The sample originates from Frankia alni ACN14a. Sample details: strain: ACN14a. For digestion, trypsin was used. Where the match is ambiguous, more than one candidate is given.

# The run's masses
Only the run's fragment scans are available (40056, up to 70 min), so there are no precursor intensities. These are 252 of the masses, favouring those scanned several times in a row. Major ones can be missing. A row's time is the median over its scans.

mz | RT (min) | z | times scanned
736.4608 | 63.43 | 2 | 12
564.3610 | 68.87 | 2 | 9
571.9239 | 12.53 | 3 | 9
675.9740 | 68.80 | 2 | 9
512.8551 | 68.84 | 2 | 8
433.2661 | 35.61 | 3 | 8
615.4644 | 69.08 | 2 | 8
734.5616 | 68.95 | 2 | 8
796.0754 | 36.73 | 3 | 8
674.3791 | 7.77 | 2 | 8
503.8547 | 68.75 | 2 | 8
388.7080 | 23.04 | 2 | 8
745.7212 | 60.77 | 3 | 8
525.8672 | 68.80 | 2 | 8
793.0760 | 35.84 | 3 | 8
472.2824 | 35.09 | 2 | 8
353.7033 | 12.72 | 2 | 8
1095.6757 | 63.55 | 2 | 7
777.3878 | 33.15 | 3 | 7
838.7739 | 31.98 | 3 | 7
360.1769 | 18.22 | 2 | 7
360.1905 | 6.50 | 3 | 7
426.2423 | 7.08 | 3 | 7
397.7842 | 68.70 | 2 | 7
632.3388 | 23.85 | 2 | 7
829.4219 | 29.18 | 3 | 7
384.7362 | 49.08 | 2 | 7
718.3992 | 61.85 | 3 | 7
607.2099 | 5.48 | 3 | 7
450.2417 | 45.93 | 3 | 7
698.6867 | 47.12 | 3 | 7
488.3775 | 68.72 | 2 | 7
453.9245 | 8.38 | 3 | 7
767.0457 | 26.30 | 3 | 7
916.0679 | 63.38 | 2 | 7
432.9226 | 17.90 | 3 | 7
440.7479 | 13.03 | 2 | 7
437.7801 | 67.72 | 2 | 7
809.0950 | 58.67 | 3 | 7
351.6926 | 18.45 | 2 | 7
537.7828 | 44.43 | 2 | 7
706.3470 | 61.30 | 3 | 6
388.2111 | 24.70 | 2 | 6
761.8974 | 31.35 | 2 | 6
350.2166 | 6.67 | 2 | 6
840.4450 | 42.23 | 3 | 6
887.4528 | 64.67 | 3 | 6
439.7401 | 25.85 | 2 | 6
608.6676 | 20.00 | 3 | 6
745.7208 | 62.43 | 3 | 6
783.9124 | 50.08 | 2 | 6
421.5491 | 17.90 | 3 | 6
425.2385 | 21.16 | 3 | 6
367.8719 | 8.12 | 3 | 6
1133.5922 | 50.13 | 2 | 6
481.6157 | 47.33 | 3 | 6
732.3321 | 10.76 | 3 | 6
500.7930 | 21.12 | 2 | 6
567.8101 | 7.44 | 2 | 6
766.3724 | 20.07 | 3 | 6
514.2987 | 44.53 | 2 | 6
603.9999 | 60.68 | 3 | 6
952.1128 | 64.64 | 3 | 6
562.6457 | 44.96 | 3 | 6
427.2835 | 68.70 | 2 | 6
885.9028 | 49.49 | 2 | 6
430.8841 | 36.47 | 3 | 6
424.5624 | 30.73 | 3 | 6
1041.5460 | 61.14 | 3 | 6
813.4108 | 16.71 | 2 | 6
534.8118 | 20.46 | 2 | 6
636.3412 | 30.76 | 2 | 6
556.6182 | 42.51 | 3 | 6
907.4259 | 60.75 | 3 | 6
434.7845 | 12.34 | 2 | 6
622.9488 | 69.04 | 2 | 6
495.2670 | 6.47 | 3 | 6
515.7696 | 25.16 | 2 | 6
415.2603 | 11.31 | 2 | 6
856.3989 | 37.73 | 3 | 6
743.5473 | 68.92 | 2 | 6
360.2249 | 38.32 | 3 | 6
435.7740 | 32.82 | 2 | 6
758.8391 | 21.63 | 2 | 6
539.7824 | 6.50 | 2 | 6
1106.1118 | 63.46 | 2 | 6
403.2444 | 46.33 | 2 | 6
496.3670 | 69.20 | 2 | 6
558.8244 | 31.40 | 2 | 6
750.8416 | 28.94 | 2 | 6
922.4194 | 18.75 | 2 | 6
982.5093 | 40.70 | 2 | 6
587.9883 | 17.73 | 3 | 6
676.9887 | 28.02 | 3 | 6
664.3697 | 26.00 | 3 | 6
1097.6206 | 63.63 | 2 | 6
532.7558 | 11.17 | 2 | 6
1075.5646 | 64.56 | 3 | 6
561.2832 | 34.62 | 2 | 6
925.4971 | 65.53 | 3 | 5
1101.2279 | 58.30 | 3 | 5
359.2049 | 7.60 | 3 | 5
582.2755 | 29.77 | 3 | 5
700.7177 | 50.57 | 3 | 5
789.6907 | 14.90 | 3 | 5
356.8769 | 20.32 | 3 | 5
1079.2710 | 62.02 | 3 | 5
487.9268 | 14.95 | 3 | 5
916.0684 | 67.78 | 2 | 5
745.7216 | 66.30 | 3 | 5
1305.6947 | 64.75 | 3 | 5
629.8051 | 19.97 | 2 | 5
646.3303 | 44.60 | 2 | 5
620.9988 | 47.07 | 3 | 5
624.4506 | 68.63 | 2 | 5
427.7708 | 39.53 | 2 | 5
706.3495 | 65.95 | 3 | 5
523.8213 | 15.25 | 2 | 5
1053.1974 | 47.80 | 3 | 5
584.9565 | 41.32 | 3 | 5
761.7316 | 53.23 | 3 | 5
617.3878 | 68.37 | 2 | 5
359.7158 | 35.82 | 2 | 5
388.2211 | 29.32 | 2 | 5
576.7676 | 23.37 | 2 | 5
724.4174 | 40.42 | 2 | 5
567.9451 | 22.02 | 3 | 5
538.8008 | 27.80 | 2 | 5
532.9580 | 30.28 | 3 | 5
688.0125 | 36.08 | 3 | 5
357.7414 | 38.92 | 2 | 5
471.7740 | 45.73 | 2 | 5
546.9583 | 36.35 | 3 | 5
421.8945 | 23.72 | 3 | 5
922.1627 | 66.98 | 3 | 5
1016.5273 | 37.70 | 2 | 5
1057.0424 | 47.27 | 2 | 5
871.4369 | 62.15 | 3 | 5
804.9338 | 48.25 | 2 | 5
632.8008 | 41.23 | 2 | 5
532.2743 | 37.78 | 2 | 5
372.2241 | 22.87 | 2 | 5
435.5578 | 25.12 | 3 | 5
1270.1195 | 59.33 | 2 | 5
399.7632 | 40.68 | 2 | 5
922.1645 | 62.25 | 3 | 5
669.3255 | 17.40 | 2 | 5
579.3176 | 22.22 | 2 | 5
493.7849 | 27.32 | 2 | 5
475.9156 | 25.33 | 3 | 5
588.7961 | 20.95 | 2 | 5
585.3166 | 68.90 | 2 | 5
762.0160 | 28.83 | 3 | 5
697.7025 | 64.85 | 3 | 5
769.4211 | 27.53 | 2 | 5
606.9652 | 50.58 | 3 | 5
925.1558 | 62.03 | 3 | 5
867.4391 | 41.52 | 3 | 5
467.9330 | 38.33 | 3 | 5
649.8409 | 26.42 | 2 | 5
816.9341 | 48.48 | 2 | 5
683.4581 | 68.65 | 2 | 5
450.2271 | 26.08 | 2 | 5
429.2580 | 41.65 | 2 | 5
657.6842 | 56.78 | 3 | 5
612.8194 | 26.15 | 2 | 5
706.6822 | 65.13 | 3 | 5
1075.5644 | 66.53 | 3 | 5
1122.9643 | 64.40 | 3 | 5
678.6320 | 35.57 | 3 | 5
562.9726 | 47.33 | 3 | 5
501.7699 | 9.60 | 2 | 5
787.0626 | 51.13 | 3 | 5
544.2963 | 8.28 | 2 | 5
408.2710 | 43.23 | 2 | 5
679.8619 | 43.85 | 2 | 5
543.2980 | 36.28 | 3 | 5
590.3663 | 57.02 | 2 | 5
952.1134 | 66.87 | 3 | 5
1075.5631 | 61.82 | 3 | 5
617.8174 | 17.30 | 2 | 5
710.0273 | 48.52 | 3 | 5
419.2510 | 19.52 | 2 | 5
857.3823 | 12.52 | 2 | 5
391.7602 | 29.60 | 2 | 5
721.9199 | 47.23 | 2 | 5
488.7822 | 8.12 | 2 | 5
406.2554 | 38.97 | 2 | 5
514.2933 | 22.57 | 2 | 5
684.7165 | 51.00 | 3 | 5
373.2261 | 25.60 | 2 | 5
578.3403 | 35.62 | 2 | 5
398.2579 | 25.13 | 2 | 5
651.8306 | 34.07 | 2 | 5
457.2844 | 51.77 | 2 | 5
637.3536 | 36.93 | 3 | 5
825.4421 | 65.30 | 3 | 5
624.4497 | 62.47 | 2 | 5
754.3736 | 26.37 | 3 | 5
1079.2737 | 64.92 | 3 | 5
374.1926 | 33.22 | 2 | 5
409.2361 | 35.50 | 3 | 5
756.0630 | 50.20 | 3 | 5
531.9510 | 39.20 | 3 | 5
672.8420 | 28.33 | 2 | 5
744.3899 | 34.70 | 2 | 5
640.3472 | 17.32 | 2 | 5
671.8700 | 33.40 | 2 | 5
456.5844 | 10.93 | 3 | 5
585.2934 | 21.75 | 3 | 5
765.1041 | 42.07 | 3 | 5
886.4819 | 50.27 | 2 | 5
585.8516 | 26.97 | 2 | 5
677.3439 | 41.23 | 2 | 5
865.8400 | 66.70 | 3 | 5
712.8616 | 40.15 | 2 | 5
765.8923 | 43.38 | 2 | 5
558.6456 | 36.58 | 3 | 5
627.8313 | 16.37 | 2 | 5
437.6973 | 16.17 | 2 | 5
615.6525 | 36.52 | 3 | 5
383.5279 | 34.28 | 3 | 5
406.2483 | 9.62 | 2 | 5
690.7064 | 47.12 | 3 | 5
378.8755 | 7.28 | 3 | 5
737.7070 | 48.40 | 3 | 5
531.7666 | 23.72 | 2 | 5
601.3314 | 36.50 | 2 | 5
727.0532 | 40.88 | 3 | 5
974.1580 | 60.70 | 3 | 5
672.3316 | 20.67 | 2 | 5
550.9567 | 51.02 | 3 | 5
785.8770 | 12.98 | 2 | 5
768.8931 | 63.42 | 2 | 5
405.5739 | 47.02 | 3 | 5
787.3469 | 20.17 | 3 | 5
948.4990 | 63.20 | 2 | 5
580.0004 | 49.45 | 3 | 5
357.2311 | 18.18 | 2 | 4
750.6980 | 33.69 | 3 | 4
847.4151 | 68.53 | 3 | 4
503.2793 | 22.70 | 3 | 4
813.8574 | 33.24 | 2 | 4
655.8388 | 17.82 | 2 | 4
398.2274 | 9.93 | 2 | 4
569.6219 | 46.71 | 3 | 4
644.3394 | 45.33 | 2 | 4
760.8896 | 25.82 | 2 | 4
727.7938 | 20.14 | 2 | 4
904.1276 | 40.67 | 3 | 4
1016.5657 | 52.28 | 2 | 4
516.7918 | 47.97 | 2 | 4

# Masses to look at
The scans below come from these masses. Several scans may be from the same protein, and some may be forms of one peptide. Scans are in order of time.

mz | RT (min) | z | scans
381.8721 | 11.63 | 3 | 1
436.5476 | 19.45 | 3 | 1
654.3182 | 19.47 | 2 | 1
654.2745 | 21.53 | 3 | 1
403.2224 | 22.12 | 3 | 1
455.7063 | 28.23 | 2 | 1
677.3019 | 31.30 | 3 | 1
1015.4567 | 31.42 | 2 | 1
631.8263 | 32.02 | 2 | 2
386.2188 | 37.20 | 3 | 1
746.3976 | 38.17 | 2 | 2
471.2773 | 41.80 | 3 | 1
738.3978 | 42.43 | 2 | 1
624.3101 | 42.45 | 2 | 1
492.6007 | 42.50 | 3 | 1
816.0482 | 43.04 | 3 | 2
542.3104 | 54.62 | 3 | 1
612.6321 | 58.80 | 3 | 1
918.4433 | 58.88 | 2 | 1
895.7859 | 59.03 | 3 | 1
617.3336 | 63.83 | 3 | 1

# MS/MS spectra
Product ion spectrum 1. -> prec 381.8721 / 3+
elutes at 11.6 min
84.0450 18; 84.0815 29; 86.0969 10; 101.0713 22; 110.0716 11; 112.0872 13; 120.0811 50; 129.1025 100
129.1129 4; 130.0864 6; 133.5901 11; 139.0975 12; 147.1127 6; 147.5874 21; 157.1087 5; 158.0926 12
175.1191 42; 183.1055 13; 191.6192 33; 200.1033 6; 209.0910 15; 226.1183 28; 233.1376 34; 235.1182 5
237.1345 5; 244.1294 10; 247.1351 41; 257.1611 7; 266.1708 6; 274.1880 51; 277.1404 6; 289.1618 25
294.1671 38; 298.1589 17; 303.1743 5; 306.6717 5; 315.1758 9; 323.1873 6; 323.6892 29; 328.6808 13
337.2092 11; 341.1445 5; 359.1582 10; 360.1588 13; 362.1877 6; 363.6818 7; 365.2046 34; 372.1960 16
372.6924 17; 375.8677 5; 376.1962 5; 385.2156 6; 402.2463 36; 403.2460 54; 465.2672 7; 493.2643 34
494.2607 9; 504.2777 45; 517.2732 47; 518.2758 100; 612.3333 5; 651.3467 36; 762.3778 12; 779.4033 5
Annotated peaks:
- y1+ +R, 175.1191
- y2+ +V, 274.1880
- y4+ +TE, 504.2777
- y5+ +F, 651.3467
- y6+ +Q, 779.4033
- b2+ +RH, 294.1671
- b2++, 147.5874
- b3+ +A, 365.2046
- b3++, 183.1055
- b4+ +Q, 493.2643
- b4++, 247.1351
- y1-H2O+, 157.1087
- y1-NH3+, 158.0926
- y2-NH3+, 257.1611
- y3-H2O+, 385.2156
- y4-NH3++, 244.1294
- y6-NH3+, 762.3778
- b2-NH3+, 277.1404
- b6-H2O++, 362.1877
- a1+, 129.1129
- a2+, 266.1708
- a3+, 337.2092
- a4+, 465.2672
- prec-H2O+++, 375.8677
- prec-NH3+++, 376.1962
- immonium E-H2O, 84.0450
- immonium Q, 101.0713
- immonium H, 110.0716
- immonium R-NH3, 112.0872
- immonium F, 120.0811
Match: RHAQFTEVR
Est. probability: 99%

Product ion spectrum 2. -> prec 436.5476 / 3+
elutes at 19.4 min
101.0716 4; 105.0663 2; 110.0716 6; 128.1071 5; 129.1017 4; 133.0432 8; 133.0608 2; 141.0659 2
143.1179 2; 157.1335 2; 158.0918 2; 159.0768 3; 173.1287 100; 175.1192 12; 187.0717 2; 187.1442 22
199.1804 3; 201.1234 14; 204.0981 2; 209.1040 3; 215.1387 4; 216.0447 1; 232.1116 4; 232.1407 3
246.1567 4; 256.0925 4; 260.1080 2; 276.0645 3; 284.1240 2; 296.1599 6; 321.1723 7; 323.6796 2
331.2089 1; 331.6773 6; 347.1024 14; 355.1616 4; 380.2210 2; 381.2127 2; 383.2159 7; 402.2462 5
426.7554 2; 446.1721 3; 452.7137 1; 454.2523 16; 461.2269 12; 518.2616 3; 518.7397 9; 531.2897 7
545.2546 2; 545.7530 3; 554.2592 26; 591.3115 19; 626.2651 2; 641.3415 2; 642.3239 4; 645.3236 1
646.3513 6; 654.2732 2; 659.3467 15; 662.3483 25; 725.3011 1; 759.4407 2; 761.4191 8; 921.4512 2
Annotated peaks:
- y1+ +R, 175.1192
- y2+ +A, 246.1567
- y3+ +H, 383.2159
- y4+ +A, 454.2523
- y5+ +H, 591.3115
- y5++, 296.1599
- y6+ +A, 662.3483
- y6++, 331.6773
- y7+ +V, 761.4191
- y7++, 381.2127
- y8+ +C[+57.0215], 921.4512
- y8++, 461.2269
- y9++ +D, 518.7397
- y10++ +A, 554.2592
- b2+ +SI, 201.1234
- y1-NH3+, 158.0918
- y6-NH3+, 645.3236
- y8-NH3++, 452.7137
- y10-H2O++, 545.2546
- a2+, 173.1287
- internal AD-CO, 159.0768
- internal AD, 187.0717
- internal AH, 209.1040
- internal C[+57.0215]V-CO, 232.1116
- internal C[+57.0215]V, 260.1080
- internal DC[+57.0215], 276.0645
- internal ADC[+57.0215], 347.1024
- internal ADC[+57.0215]V, 446.1721
- immonium H, 110.0716
- immonium C(cam), 133.0432
Match: SIADC[+57.0215]VAHAHAR
Est. probability: 99%

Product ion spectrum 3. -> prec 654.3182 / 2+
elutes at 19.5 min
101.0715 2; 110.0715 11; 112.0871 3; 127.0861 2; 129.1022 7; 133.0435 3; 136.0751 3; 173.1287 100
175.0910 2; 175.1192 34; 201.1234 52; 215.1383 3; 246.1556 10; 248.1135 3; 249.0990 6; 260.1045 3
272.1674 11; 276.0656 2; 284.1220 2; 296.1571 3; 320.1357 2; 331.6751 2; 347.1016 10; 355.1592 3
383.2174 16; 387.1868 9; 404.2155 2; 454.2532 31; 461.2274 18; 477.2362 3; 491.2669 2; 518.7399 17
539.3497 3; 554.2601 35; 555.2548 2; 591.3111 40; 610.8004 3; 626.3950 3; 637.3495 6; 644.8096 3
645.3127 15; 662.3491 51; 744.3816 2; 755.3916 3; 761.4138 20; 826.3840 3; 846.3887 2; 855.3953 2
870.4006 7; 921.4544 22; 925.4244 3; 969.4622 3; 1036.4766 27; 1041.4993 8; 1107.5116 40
The same neutral mass as scan 2, in a different charge state and at about the same time. The peaks in common include that scan's y5+, y6+, y6++, y7+, y8+, y8++, y9++ and y10++.
Annotated peaks:
- y1+ +R, 175.1192
- y2+ +A, 246.1556
- y3+ +H, 383.2174
- y4+ +A, 454.2532
- y5+ +H, 591.3111
- y6+ +A, 662.3491
- y6++, 331.6751
- y7+ +V, 761.4138
- y8+ +C[+57.0215], 921.4544
- y8++, 461.2274
- y9+ +D, 1036.4766
- y9++, 518.7399
- y10+ +A, 1107.5116
- y10++, 554.2601
- y11++ +I, 610.8004
- b2+ +SI, 201.1234
- b4+ +AD, 387.1868
- b9+, 925.4244
- y7-NH3+, 744.3816
- a2+, 173.1287
- prec-H2O++, 645.3127
- internal C[+57.0215]V, 260.1045
- internal DC[+57.0215], 276.0656
- internal ADC[+57.0215], 347.1016
- immonium H, 110.0715
- immonium R-NH3, 112.0871
- immonium C(cam), 133.0435
Match: SIADC[+57.0215]VAHAHAR
Est. probability: 99%

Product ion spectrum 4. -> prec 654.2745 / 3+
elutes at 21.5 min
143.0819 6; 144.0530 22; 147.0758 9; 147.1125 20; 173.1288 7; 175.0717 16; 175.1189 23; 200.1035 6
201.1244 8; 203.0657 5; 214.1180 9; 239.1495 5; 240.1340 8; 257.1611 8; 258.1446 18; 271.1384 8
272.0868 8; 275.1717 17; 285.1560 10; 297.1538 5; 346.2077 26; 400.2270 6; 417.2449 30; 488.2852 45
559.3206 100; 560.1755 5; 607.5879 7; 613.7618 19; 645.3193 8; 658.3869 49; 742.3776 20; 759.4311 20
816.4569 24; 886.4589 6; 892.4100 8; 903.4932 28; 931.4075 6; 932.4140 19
Annotated peaks: none made
Match: no peptide assigned

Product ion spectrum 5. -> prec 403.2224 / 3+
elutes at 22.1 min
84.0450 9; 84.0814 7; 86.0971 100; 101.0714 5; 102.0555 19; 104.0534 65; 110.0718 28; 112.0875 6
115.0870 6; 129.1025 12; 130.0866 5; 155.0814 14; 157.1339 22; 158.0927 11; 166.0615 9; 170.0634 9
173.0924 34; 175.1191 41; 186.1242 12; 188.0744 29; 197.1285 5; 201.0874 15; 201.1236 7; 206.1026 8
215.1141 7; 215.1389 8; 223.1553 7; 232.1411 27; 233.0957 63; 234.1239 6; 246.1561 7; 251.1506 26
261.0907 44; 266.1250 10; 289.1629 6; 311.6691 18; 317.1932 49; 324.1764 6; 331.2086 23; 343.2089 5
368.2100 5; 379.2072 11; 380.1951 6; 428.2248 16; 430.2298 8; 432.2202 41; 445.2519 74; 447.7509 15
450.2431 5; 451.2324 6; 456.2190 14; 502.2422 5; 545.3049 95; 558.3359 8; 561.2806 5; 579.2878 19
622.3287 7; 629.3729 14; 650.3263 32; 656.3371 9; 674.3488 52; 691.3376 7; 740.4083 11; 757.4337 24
Annotated peaks:
- y1+ +R, 175.1191
- y2+ +G, 232.1411
- y3+ +V, 331.2086
- y4+ +N, 445.2519
- y5+ +I, 558.3359
- y6+ +A, 629.3729
- y7+ +Q, 757.4337
- y8++ +H, 447.7509
- b2+ +AE, 201.0874
- b4+ +LH, 451.2324
- b5+ +Q, 579.2878
- b6+ +A, 650.3263
- y1-NH3+, 158.0927
- y2-NH3+, 215.1141
- y4-NH3+, 428.2248
- y7-NH3+, 740.4083
- b5-H2O+, 561.2806
- b8-H2O++, 430.2298
- a2+, 173.0924
- a6+, 622.3287
- internal LH-CO, 223.1553
- internal LH, 251.1506
- internal HQ, 266.1250
- internal LHQ, 379.2072
- internal ELH, 380.1951
- internal LHQA, 450.2431
- immonium E-H2O, 84.0450
- immonium L/I, 86.0971
- immonium Q, 101.0714
- immonium E, 102.0555
- immonium H, 110.0718
- immonium R-NH3, 112.0875
Match: AELHQAINVGR
Est. probability: 99%

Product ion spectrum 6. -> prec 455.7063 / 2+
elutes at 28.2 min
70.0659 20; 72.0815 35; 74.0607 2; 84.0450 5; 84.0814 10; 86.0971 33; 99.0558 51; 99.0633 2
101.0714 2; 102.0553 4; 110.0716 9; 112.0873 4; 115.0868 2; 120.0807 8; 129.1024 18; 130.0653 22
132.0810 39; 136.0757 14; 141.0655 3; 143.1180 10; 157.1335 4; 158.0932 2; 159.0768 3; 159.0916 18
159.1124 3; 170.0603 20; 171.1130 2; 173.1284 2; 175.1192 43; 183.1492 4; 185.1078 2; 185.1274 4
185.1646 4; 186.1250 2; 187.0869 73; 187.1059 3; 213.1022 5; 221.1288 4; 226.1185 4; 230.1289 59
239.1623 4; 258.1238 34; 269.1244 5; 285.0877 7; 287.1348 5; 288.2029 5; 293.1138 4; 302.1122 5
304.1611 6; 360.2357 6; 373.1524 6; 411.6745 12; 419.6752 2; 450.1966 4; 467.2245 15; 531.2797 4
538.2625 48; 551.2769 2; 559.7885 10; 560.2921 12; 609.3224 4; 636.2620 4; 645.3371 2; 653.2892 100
Annotated peaks:
- y1+ +R, 175.1192
- y2+ +E, 304.1611
- y3+ +Y, 467.2245
- y4+ +A, 538.2625
- y5+ +D, 653.2892
- b2+ +AW, 258.1238
- b3+ +D, 373.1524
- y1-NH3+, 158.0932
- y2-NH3+, 287.1348
- y3-NH3+, 450.1966
- y5-NH3+, 636.2620
- y6-NH3++, 411.6745
- a2+, 230.1289
- internal YE, 293.1138
- internal WD, 302.1122
- immonium E-H2O, 84.0450
- immonium E, 102.0553
- immonium R-NH3, 112.0873
- immonium Y, 136.0757
- immonium W, 159.0916
Match: AWDAYER
Est. probability: 99%

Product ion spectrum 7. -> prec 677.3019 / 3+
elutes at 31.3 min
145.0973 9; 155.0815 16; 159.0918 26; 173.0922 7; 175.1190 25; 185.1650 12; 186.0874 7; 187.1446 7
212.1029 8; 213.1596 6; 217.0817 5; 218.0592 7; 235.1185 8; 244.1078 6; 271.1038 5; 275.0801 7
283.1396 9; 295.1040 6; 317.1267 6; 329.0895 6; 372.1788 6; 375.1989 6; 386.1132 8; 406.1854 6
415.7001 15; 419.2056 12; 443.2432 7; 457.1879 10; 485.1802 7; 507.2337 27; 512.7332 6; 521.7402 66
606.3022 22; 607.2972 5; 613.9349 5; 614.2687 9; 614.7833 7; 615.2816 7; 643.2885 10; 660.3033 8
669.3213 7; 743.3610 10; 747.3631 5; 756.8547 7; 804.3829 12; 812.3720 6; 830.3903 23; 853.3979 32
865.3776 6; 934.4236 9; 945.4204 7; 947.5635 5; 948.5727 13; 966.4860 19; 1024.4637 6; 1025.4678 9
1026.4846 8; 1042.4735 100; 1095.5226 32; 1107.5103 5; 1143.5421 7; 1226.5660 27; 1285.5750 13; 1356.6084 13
Annotated peaks:
- y1+ +R, 175.1190
- y3+ +AC[+57.0215], 406.1854
- y4+ +T, 507.2337
- y5+ +V, 606.3022
- y6+ +H, 743.3610
- y7+ +S, 830.3903
- y7++, 415.7001
- y8+ +D, 945.4204
- y9+ +P, 1042.4735
- y9++, 521.7402
- y10++ +W, 614.7833
- y11+ +G, 1285.5750
- y11++, 643.2885
- y12+ +A, 1356.6084
- y14++ +GV, 756.8547
- y16++ +GC[+57.0215], 865.3776
- b2+ +AT, 173.0922
- y9-H2O+, 1024.4637
- y9-H2O++, 512.7332
- b2-H2O+, 155.0815
- b3-H2O+, 283.1396
- a2+, 145.0973
- internal QG, 186.0874
- internal GC[+57.0215], 218.0592
- internal GW, 244.1078
- internal GC[+57.0215]G, 275.0801
- internal C[+57.0215]GV, 317.1267
- immonium W, 159.0918
- y10++ 13C, 615.2816
Match: ATQGC[+57.0215]GVAGWPDSHVTAC[+57.0215]R
Est. probability: 99%
Another precursor seems to contribute: KMEIGC[+57.0215]YQGLR, 2+, precursor 677.83. Ions: y7+ 853.3979, y8+ 966.4860, y9+ 1095.5226, y10+ 1226.5660

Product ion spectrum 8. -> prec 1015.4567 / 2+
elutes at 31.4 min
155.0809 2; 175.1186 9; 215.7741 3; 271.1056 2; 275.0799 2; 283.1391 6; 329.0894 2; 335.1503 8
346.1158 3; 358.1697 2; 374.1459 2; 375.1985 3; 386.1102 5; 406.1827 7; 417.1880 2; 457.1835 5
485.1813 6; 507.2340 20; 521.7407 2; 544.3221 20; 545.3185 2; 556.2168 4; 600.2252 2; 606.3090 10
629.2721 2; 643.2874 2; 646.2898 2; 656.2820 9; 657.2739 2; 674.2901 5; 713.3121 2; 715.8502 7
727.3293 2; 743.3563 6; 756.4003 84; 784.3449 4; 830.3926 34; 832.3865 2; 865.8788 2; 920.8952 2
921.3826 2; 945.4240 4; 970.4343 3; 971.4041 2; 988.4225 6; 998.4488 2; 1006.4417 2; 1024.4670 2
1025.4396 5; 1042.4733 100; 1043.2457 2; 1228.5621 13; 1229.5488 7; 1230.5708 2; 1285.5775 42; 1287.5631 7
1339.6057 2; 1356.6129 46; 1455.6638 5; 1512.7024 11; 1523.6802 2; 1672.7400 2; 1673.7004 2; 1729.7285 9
Same neutral mass as scan 7, in a different charge state and at about the same time. Recurring here: scan 7's y6+, y7+, y8+, y9+, y9++, y11+, y11++ and y12+.
Annotated peaks:
- y1+ +R, 175.1186
- y2+ +C[+57.0215], 335.1503
- y3+ +A, 406.1827
- y4+ +T, 507.2340
- y5+ +V, 606.3090
- y6+ +H, 743.3563
- y7+ +S, 830.3926
- y8+ +D, 945.4240
- y9+ +P, 1042.4733
- y9++, 521.7407
- y10+ +W, 1228.5621
- y11+ +G, 1285.5775
- y11++, 643.2874
- y12+ +A, 1356.6129
- y13+ +V, 1455.6638
- y14+ +G, 1512.7024
- y15+ +C[+57.0215], 1672.7400
- y16+ +G, 1729.7285
- b4+, 358.1697
- b7+ +C[+57.0215]GV, 674.2901
- b10+ +AGW, 988.4225
- b13+ +PDS, 1287.5631
- b15+ +HV, 1523.6802
- y9-H2O+, 1024.4670
- y9-NH3+, 1025.4396
- y12-NH3+, 1339.6057
- y17-NH3++, 920.8952
- b2-H2O+, 155.0809
- b3-H2O+, 283.1391
- b7-H2O+, 656.2820
- b7-NH3+, 657.2739
- b8-H2O+, 727.3293
- b9-H2O+, 784.3449
- b10-H2O+, 970.4343
- b10-NH3+, 971.4041
- prec-H2O++, 1006.4417
- internal GC[+57.0215]G, 275.0799
- internal QGC[+57.0215], 346.1158
Match: ATQGC[+57.0215]GVAGWPDSHVTAC[+57.0215]R
Est. probability: 99%

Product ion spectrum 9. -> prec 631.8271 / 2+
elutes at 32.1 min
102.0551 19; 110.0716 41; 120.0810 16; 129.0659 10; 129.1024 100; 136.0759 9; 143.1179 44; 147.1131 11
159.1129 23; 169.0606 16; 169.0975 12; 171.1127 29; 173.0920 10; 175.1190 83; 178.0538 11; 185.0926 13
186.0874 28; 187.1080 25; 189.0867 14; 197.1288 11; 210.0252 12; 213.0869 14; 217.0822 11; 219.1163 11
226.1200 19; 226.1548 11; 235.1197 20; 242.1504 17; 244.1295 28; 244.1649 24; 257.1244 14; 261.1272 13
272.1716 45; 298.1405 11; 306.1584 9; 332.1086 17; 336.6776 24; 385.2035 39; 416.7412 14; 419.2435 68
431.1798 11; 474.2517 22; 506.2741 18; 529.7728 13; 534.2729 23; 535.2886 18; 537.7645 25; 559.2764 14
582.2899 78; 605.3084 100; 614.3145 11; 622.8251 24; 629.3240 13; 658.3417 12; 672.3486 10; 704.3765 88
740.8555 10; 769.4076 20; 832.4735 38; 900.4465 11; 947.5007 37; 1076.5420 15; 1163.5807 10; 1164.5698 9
Annotated peaks:
- y1+ +R, 175.1190
- y2+ +M, 306.1584
- y3+ +L, 419.2435
- y4+ +D, 534.2729
- y5+ +A, 605.3084
- y6+ +V, 704.3765
- y7+ +K, 832.4735
- y7++, 416.7412
- y8+ +D, 947.5007
- y8++, 474.2517
- y9+ +E, 1076.5420
- y10+ +S, 1163.5807
- y10++, 582.2899
- b2+ +VS, 187.1080
- b4+ +ED, 431.1798
- b5+ +K, 559.2764
- b6+ +V, 658.3417
- y9-H2O++, 529.7728
- b2-H2O+, 169.0975
- b3-H2O+, 298.1405
- a2+, 159.1129
- prec-H2O++, 622.8251
- internal VA-CO, 143.1179
- internal VA, 171.1127
- internal SE-CO, 189.0867
- internal SE, 217.0822
- internal DK, 244.1295
- internal SED, 332.1086
- immonium E, 102.0551
Match: VSEDKVADLMR
Est. probability: 99%

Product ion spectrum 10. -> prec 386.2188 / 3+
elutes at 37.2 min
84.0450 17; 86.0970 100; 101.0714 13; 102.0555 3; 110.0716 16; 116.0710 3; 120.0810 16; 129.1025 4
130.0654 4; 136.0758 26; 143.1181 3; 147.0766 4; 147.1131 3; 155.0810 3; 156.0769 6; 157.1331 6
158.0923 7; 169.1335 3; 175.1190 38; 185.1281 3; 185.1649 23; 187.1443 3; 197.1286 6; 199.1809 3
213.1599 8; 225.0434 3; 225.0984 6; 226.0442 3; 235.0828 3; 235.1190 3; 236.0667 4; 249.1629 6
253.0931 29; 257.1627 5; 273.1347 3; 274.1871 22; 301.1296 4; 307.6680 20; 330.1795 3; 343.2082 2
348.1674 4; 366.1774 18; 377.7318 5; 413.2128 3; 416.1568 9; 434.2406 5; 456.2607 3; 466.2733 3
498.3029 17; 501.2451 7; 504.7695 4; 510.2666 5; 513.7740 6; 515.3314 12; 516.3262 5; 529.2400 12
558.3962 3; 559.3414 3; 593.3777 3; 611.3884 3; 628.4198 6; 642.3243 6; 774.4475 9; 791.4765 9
Annotated peaks:
- y1+ +R, 175.1190
- y2+ +V, 274.1871
- y4+ +QL, 515.3314
- y5+ +L, 628.4198
- y6+ +Y, 791.4765
- b3+ +LDH, 366.1774
- b4+ +Y, 529.2400
- b5+ +L, 642.3243
- y1-NH3+, 158.0923
- y2-NH3+, 257.1627
- y4-NH3+, 498.3029
- y5-NH3+, 611.3884
- y6-NH3+, 774.4475
- y7-NH3++, 456.2607
- y8-NH3++, 513.7740
- b3-H2O+, 348.1674
- a4+, 501.2451
- internal LV-CO, 185.1649
- internal LV, 213.1599
- internal DH-CO, 225.0984
- internal DH, 253.0931
- internal HY-CO, 273.1347
- internal HY, 301.1296
- internal DHY, 416.1568
- immonium Q-NH3, 84.0450
- immonium L/I, 86.0970
- immonium Q, 101.0714
- immonium H, 110.0716
- immonium Y, 136.0758
Match: LDHYLQLVR
Est. probability: 99%

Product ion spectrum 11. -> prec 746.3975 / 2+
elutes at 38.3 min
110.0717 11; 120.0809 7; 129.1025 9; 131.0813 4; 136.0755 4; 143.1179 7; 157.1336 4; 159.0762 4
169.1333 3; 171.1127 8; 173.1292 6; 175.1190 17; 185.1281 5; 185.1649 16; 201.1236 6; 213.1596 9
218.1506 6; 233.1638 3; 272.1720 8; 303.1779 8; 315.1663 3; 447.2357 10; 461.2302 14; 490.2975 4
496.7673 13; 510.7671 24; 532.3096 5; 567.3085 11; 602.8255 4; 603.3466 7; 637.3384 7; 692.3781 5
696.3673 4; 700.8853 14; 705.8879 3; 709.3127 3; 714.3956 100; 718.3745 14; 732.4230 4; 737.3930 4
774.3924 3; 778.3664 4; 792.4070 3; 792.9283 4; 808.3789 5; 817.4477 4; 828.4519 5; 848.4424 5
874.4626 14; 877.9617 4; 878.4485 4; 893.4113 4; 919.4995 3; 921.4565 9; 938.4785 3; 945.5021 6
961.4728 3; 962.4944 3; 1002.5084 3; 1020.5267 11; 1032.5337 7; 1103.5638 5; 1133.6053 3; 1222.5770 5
Annotated peaks:
- y1+ +R, 175.1190
- y4+ +TTL, 490.2975
- y6+ +IE, 732.4230
- y8+ +DD, 962.4944
- b8+, 1002.5084
- b6-CH4SO+, 696.3673
- prec-CH4SO++, 714.3956
- prec-H2O++, 737.3930
Match: M[+15.9949]ILRDDIETTLR
Est. probability: 90%

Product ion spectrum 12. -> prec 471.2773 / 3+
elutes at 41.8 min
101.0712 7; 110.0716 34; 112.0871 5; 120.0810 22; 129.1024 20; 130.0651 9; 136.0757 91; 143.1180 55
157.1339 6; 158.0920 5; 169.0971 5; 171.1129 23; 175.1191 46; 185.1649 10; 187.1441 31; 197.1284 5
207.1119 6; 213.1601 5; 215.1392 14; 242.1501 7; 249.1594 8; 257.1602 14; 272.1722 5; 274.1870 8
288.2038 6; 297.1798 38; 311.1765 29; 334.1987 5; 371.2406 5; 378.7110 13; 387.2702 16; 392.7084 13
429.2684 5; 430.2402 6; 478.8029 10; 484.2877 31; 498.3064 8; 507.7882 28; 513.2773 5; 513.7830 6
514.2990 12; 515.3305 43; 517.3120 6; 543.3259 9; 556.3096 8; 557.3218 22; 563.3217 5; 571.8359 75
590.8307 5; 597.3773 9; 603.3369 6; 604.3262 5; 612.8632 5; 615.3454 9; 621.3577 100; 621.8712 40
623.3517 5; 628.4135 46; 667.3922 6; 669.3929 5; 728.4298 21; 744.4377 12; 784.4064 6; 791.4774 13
Relative to scan 10, this peptide measures about 255.18 Da heavier. Recurring here: that scan's y1+, y2+, y4+, y5+ and y6+. Moved by the same mass: scan 10's b4+ to 784.4064 (b6+ here).
Annotated peaks:
- y1+ +R, 175.1191
- y2+ +V, 274.1870
- y3+ +L, 387.2702
- y4+ +Q, 515.3305
- y5+ +L, 628.4135
- y6+ +Y, 791.4774
- b4+, 484.2877
- b5++ +H, 311.1765
- b6+ +Y, 784.4064
- b6++, 392.7084
- b8++ +LQ, 513.2773
- y1-NH3+, 158.0920
- y2-NH3+, 257.1602
- y4-NH3+, 498.3064
- b2-NH3++, 120.0810
- b5-H2O+, 603.3369
- internal LV-CO, 185.1649
- internal LV, 213.1601
- internal LQ, 242.1501
- immonium Q, 101.0712
- immonium H, 110.0716
- immonium R-NH3, 112.0871
- immonium Y, 136.0757
- b8++ 13C, 513.7830
Match: VRLDHYLQLVR
Est. probability: 99%

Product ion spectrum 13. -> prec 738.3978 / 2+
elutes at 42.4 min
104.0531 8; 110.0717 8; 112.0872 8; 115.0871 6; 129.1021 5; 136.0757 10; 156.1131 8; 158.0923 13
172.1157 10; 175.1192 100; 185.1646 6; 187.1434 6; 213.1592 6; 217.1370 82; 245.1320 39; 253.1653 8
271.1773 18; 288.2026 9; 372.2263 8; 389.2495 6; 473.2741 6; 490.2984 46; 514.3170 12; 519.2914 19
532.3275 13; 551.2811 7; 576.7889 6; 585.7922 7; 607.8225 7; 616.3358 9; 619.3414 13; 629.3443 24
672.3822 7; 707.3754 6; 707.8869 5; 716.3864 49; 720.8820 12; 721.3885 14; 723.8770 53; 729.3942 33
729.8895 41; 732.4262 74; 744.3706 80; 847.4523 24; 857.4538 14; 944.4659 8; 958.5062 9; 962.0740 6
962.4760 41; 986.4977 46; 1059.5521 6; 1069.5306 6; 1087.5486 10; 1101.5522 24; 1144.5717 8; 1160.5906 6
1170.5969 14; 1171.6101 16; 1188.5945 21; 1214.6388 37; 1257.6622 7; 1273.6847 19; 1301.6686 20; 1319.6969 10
Compared with scan 11, this peptide measures about 16.00 Da lighter. Recurring here: that scan's y1+, y4+, y6+ and y8+. Shifted by that mass: scan 11's b8+ to 986.4977.
Annotated peaks:
- y1+ +R, 175.1192
- y2+ +L, 288.2026
- y3+ +T, 389.2495
- y4+ +T, 490.2984
- y5+ +E, 619.3414
- y6+ +I, 732.4262
- y7+ +D, 847.4523
- y8+ +D, 962.4760
- y10++ +LR, 616.3358
- b2+ +MI, 245.1320
- b4+ +LR, 514.3170
- b5+ +D, 629.3443
- b6+ +D, 744.3706
- b7+ +I, 857.4538
- b8+ +E, 986.4977
- b9+ +T, 1087.5486
- b10+ +T, 1188.5945
- b11+ +L, 1301.6686
- y1-NH3+, 158.0923
- y2-NH3+, 271.1773
- y3-NH3+, 372.2263
- y4-NH3+, 473.2741
- y8-H2O+, 944.4659
- y9-NH3+, 1101.5522
- y9-NH3++, 551.2811
- y10-NH3+, 1214.6388
- y10-NH3++, 607.8225
- b9-H2O+, 1069.5306
- b10-H2O++, 585.7922
- a2+, 217.1370
- a8+, 958.5062
- a9+, 1059.5521
- a10+, 1160.5906
- a11+, 1273.6847
- prec-H2O++, 729.3942
- prec-NH3++, 729.8895
- immonium M, 104.0531
- immonium R-NH3, 112.0872
Match: MILRDDIETTLR
Est. probability: 99%

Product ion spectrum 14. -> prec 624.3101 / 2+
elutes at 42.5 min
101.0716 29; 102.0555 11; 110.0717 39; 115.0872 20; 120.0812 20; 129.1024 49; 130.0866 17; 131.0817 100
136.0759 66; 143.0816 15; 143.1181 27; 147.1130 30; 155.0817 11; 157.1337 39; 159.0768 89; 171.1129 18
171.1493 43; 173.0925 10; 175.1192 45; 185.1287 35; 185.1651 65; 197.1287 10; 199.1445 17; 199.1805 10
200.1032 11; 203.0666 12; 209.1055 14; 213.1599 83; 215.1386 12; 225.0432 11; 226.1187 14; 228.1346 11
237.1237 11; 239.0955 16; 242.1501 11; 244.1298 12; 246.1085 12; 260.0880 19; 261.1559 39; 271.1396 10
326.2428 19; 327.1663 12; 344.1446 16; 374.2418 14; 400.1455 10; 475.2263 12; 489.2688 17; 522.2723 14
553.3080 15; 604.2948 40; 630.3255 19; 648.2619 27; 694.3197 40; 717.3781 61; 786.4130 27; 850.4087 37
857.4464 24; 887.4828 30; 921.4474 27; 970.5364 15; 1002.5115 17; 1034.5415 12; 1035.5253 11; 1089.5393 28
Annotated peaks:
- y1+ +K, 147.1130
- y2+ +N, 261.1559
- y3+ +I, 374.2418
- y4+ +D, 489.2688
- y5+ +D, 604.2948
- y6+ +L, 717.3781
- y8+ +GL, 887.4828
- y9+ +D, 1002.5115
- y10+ +S, 1089.5393
- b2+ +SA, 159.0768
- b3+ +S, 246.1085
- y1-H2O+, 129.1024
- y1-NH3+, 130.0866
- y2-NH3+, 244.1298
- b5-H2O+, 400.1455
- a2+, 131.0817
- internal SDG, 260.0880
- internal LDD, 344.1446
Match: SASDGLLDDINK
Est. probability: 99%

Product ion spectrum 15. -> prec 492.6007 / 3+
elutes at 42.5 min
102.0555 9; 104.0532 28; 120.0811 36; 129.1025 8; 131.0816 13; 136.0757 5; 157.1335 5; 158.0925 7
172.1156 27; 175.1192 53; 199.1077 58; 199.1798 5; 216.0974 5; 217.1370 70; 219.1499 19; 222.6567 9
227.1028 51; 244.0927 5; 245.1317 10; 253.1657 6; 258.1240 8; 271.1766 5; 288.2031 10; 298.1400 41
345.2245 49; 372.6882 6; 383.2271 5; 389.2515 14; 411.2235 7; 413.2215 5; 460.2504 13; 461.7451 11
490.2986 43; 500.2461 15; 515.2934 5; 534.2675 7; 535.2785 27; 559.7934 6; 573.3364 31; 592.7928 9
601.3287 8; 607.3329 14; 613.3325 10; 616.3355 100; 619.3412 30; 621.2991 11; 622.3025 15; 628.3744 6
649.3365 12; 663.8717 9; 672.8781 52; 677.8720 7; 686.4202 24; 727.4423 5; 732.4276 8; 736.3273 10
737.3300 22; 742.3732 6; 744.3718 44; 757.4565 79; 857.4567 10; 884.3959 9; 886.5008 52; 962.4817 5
The same neutral mass as scan 13, in a different charge state and at about the same time. The peaks in common include scan 13's y1+, y2+, y3+, y4+, y5+, y6+, y8+ and y10++.
Annotated peaks:
- y1+ +R, 175.1192
- y2+ +L, 288.2031
- y3+ +T, 389.2515
- y4+ +T, 490.2986
- y5+ +E, 619.3412
- y6+ +I, 732.4276
- y8+ +DD, 962.4817
- y9++ +R, 559.7934
- y10++ +L, 616.3355
- y10+++, 411.2235
- y11++ +I, 672.8781
- b2+ +MI, 245.1317
- b6+, 744.3718
- b6++, 372.6882
- b7+ +I, 857.4567
- y1-NH3+, 158.0925
- y2-NH3+, 271.1766
- y5-H2O+, 601.3287
- y10-H2O++, 607.3329
- y11-H2O++, 663.8717
- a2+, 217.1370
- internal LRDD, 500.2461
- immonium E, 102.0555
- immonium M, 104.0532
Match: MILRDDIETTLR
Est. probability: 99%

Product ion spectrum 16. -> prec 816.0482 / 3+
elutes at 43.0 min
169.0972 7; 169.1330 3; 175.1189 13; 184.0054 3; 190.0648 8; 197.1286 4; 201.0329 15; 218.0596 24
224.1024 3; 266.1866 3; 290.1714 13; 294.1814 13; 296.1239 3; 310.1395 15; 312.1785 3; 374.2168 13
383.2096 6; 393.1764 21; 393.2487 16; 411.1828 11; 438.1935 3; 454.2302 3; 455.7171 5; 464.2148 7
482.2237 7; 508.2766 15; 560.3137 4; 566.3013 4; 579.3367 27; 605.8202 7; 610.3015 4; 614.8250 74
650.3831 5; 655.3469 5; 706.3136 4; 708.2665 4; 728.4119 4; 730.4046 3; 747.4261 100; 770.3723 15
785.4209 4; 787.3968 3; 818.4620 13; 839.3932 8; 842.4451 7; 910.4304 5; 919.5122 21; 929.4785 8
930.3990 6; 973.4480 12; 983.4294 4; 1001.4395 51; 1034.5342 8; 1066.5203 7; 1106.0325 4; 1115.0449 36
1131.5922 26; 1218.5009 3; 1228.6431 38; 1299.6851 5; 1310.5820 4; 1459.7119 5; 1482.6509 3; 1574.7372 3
Annotated peaks:
- y1+ +R, 175.1189
- y2+ +H, 312.1785
- y5+ +PVA, 579.3367
- y5++, 290.1714
- y7+ +PA, 747.4261
- y7++, 374.2168
- y8+ +A, 818.4620
- y9+ +T, 919.5122
- y10+ +D, 1034.5342
- y11+ +P, 1131.5922
- y11++, 566.3013
- y12+ +P, 1228.6431
- y12++, 614.8250
- y13+ +A, 1299.6851
- y14+ +C[+57.0215], 1459.7119
- y15+ +D, 1574.7372
- y20++, 1066.5203
- y21++ +P, 1115.0449
- b2+ +GC[+57.0215], 218.0596
- b6+, 610.3015
- b11+, 1218.5009
- y7-NH3+, 730.4046
- y12-H2O++, 605.8202
- y21-H2O++, 1106.0325
- a2+, 190.0648
- internal AP, 169.0972
- internal PV-CO, 169.1330
- internal PV, 197.1286
- internal PPV, 294.1814
- internal PPD, 310.1395
- internal PPVV, 393.2487
- internal PPDTA, 482.2237
- internal PPVVD, 508.2766
- internal PPVVDF, 655.3469
Match: GC[+57.0215]PPVVDFDC[+57.0215]APPDTAPAPVAHR
Est. probability: 99%

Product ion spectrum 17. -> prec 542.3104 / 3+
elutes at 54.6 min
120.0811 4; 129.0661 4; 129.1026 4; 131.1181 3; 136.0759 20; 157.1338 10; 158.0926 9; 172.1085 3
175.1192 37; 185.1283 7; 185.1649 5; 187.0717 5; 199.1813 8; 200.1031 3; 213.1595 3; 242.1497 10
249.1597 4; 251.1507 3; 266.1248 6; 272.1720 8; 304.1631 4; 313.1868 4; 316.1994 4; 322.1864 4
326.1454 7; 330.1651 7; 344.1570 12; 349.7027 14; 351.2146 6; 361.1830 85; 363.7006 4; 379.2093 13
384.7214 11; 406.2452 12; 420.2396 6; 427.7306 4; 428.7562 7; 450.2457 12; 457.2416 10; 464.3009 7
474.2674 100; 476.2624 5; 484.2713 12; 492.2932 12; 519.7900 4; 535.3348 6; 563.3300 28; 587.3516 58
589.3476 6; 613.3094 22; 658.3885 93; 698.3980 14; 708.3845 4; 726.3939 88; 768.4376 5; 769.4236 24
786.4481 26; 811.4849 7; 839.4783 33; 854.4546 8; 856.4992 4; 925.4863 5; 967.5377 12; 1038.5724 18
Annotated peaks:
- y1+ +R, 175.1192
- y2+ +E, 304.1631
- y3+ +G, 361.1830
- y4+ +L, 474.2674
- y5+ +L, 587.3516
- y6+ +A, 658.3885
- y7+ +Q, 786.4481
- b3+ +IGA, 242.1497
- b4+ +H, 379.2093
- b5+ +L, 492.2932
- b6+ +A, 563.3300
- b7+ +Y, 726.3939
- b7++, 363.7006
- b8+ +L, 839.4783
- b8++, 420.2396
- b9+ +Q, 967.5377
- b9++, 484.2713
- b10+ +A, 1038.5724
- b10++, 519.7900
- y1-NH3+, 158.0926
- y3-NH3+, 344.1570
- y4-NH3+, 457.2416
- y7-H2O+, 768.4376
- y7-NH3+, 769.4236
- y7-H2O++, 384.7214
- b7-H2O+, 708.3845
- a4+, 351.2146
- a5+, 464.3009
- a6+, 535.3348
- a7+, 698.3980
- a8+, 811.4849
- internal GA, 129.0661
- internal LA-CO, 157.1338
- internal QA-CO, 172.1085
- internal LA, 185.1283
- internal GE, 187.0717
- internal QA, 200.1031
- internal HL, 251.1507
- internal GAH, 266.1248
- internal LQA, 313.1868
- internal AHL, 322.1864
- immonium Y, 136.0759
Match: IGAHLAYLQALLGER
Est. probability: 99%

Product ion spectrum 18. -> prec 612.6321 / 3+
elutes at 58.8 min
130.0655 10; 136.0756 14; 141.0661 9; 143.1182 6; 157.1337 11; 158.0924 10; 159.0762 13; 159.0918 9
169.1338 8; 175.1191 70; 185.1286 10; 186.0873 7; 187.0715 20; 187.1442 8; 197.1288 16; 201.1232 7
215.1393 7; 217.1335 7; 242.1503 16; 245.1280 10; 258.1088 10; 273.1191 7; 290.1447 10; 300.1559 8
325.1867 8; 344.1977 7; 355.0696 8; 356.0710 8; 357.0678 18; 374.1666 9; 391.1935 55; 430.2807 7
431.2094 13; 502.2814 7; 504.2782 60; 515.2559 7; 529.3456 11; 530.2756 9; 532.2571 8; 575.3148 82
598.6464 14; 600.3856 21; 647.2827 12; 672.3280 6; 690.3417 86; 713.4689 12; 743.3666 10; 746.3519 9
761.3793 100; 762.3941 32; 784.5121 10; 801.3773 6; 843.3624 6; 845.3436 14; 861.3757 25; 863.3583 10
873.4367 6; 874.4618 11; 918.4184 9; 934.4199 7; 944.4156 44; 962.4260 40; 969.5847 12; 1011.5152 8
Annotated peaks:
- y1+ +R, 175.1191
- y2+ +D, 290.1447
- y3+ +T, 391.1935
- y4+ +L, 504.2782
- y5+ +A, 575.3148
- y6+ +D, 690.3417
- y7+ +A, 761.3793
- y8+ +I, 874.4618
- b2+ +VP, 197.1288
- b3+ +F, 344.1977
- b4+ +W, 530.2756
- b6+ +TD, 746.3519
- b7+ +D, 861.3757
- b8+ +T, 962.4260
- y1-NH3+, 158.0924
- y2-NH3+, 273.1191
- y3-NH3+, 374.1666
- y6-H2O+, 672.3280
- y7-H2O+, 743.3666
- b7-H2O+, 843.3624
- b8-H2O+, 944.4156
- a2+, 169.1338
- a4+, 502.2814
- internal IA-CO, 157.1337
- internal AD-CO, 159.0762
- internal IA, 185.1286
- internal AD, 187.0715
- internal TI-CO, 187.1442
- internal TI, 215.1393
- internal PF-CO, 217.1335
- internal PF, 245.1280
- internal ADA, 258.1088
- internal IAD, 300.1559
- internal PFW, 431.2094
- internal PFWT, 532.2571
- internal PFWTD, 647.2827
- immonium W, 159.0918
Match: VPFWTDDTIADALTDR
Est. probability: 99%

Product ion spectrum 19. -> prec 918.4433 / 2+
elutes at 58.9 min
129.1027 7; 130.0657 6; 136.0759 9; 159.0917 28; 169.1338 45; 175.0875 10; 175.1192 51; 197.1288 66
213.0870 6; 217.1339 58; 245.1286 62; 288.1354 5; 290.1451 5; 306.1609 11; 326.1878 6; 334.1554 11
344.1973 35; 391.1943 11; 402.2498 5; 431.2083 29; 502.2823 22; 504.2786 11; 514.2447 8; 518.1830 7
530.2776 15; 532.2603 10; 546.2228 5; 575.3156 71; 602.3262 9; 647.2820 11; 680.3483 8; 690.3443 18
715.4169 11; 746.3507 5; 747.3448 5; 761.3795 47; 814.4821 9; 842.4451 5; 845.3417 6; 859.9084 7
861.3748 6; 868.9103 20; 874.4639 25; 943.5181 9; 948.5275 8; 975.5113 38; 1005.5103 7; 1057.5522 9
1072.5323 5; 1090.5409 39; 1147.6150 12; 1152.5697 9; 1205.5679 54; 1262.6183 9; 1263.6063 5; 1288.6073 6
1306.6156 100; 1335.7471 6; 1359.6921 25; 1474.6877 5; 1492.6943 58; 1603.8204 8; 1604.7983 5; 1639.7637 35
The same neutral mass as scan 18, at another charge and at about the same time. Shared peaks include that scan's y1+, y2+, y3+, y4+, y5+, y6+, y7+ and y8+.
Annotated peaks:
- y1+ +R, 175.1192
- y2+ +D, 290.1451
- y3+ +T, 391.1943
- y4+ +L, 504.2786
- y5+ +A, 575.3156
- y6+ +D, 690.3443
- y7+ +A, 761.3795
- y8+ +I, 874.4639
- y9+ +T, 975.5113
- y10+ +D, 1090.5409
- y11+ +D, 1205.5679
- y12+ +T, 1306.6156
- y13+ +W, 1492.6943
- y14+ +F, 1639.7637
- y15++ +P, 868.9103
- b2+ +VP, 197.1288
- b3+ +F, 344.1973
- b4+ +W, 530.2776
- b6+ +TD, 746.3507
- b7+ +D, 861.3748
- y10-H2O+, 1072.5323
- y12-H2O+, 1288.6073
- y13-H2O+, 1474.6877
- y15-H2O++, 859.9084
- b3-H2O+, 326.1878
- a2+, 169.1338
- a4+, 502.2823
- internal PF-CO, 217.1339
- internal PF, 245.1286
- internal WT, 288.1354
- internal FW-CO, 306.1609
- internal FW, 334.1554
- internal PFW, 431.2083
- internal PFWT, 532.2603
- internal PFWTD, 647.2820
- immonium W, 159.0917
Match: VPFWTDDTIADALTDR
Est. probability: 99%

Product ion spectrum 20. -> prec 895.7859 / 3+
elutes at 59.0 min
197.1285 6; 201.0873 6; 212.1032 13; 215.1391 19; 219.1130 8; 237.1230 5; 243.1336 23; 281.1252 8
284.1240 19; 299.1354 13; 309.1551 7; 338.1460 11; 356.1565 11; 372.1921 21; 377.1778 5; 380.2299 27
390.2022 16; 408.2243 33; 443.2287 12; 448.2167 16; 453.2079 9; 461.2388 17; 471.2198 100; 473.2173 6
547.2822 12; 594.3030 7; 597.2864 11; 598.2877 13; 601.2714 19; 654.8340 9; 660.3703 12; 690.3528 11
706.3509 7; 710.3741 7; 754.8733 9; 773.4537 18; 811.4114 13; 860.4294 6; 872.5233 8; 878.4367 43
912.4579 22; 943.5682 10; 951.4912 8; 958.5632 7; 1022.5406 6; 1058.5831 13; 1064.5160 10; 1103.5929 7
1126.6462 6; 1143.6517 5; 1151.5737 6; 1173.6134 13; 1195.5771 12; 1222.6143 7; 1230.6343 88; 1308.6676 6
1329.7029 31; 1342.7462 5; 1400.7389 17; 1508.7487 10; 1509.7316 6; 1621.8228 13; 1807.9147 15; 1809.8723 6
Annotated peaks:
- y6+, 471.2198
- y11+, 878.4367
- y12+ +W, 1064.5160
- b4+, 473.2173
- b5+ +Q, 601.2714
- b7+ +PL, 811.4114
- b8+ +T, 912.4579
- b11+ +PAD, 1195.5771
- b11++, 598.2877
- b12+ +L, 1308.6676
- b12++, 654.8340
- b13++ +A, 690.3528
- b14+ +E, 1508.7487
- b14++, 754.8733
- b15+ +L, 1621.8228
- b16+ +W, 1807.9147
- y4-H2O+, 299.1354
- y5-H2O+, 356.1565
- y6-H2O+, 453.2079
- y9-H2O+, 706.3509
- y11-H2O+, 860.4294
- b8-NH3++, 448.2167
- internal PGG, 212.1032
- internal PAD, 284.1240
- internal PGGP, 309.1551
- internal PGGPV, 408.2243
- internal PADLAE, 597.2864
Match: TAYHQPLTPADLAELWPGGPVPGGSGP
Est. probability: 90%
Another precursor seems to contribute: ELFAVGDDAVLLVASDR, 2+, precursor 895.47. Ions: b2+ 243.1336, y3+ 377.1778, b3+ 390.2022, b4+ 461.2388, y5+ 547.2822, y6+ 660.3703, y7+ 773.4537, y8+ 872.5233, y10+ 1058.5831, y11+ 1173.6134, y12+ 1230.6343, y13+ 1329.7029, y14+ 1400.7389

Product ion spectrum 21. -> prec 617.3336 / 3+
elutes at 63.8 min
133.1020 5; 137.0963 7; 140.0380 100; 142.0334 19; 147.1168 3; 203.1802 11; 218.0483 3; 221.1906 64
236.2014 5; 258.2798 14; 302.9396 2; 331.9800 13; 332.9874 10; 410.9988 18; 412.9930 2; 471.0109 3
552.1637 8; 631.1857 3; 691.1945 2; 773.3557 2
Annotated peaks: none made
Match: unidentified

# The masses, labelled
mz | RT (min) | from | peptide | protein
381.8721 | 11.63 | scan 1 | RHAQFTEVR | DUF1704 domain-containing protein (Q0REN3)
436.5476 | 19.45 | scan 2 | SIADC[+57.0215]VAHAHAR | DUF1704 domain-containing protein (Q0REN3)
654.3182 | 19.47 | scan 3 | SIADC[+57.0215]VAHAHAR | DUF1704 domain-containing protein (Q0REN3)
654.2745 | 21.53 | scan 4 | unknown | -
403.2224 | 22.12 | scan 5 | AELHQAINVGR | DUF1704 domain-containing protein (Q0REN3)
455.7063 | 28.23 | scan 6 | AWDAYER | DUF1704 domain-containing protein (Q0REN3)
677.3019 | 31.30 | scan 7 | ATQGC[+57.0215]GVAGWPDSHVTAC[+57.0215]R | DUF1704 domain-containing protein (Q0REN3)
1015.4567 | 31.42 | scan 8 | ATQGC[+57.0215]GVAGWPDSHVTAC[+57.0215]R | DUF1704 domain-containing protein (Q0REN3)
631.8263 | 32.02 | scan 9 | VSEDKVADLMR | DUF1704 domain-containing protein (Q0REN3)
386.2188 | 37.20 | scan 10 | LDHYLQLVR | DUF1704 domain-containing protein (Q0REN3)
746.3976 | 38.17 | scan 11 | M[+15.9949]ILRDDIETTLR | DUF1704 domain-containing protein (Q0REN3)
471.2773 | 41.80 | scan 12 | VRLDHYLQLVR | DUF1704 domain-containing protein (Q0REN3)
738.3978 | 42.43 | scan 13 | MILRDDIETTLR | DUF1704 domain-containing protein (Q0REN3)
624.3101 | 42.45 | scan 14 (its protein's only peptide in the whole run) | SASDGLLDDINK | Transcriptional regulatory protein (Q0RD25) (rests on one peptide)
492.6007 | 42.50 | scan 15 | MILRDDIETTLR | DUF1704 domain-containing protein (Q0REN3)
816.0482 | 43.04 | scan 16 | GC[+57.0215]PPVVDFDC[+57.0215]APPDTAPAPVAHR | DUF1704 domain-containing protein (Q0REN3)
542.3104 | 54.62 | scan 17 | IGAHLAYLQALLGER | DUF1704 domain-containing protein (Q0REN3)
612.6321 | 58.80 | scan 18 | VPFWTDDTIADALTDR | DUF1704 domain-containing protein (Q0REN3)
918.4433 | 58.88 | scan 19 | VPFWTDDTIADALTDR | DUF1704 domain-containing protein (Q0REN3)
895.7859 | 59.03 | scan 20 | TAYHQPLTPADLAELWPGGPVPGGSGP | DUF1704 domain-containing protein (Q0REN3)
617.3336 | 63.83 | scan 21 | unknown | -

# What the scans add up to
- Scans 1, 2, 3, 5, 6, 7, 8, 9, 10, 11, 12, 13, 15, 16, 17, 18, 19 and 20: 13 peptides of DUF1704 domain-containing protein (FRAAL5442, Q0REN3). These scans cover residues 1-19, 22-44, 70-84, 93-111, 140-150, 201-209, 275-324 and 362-388 of its 388 residues.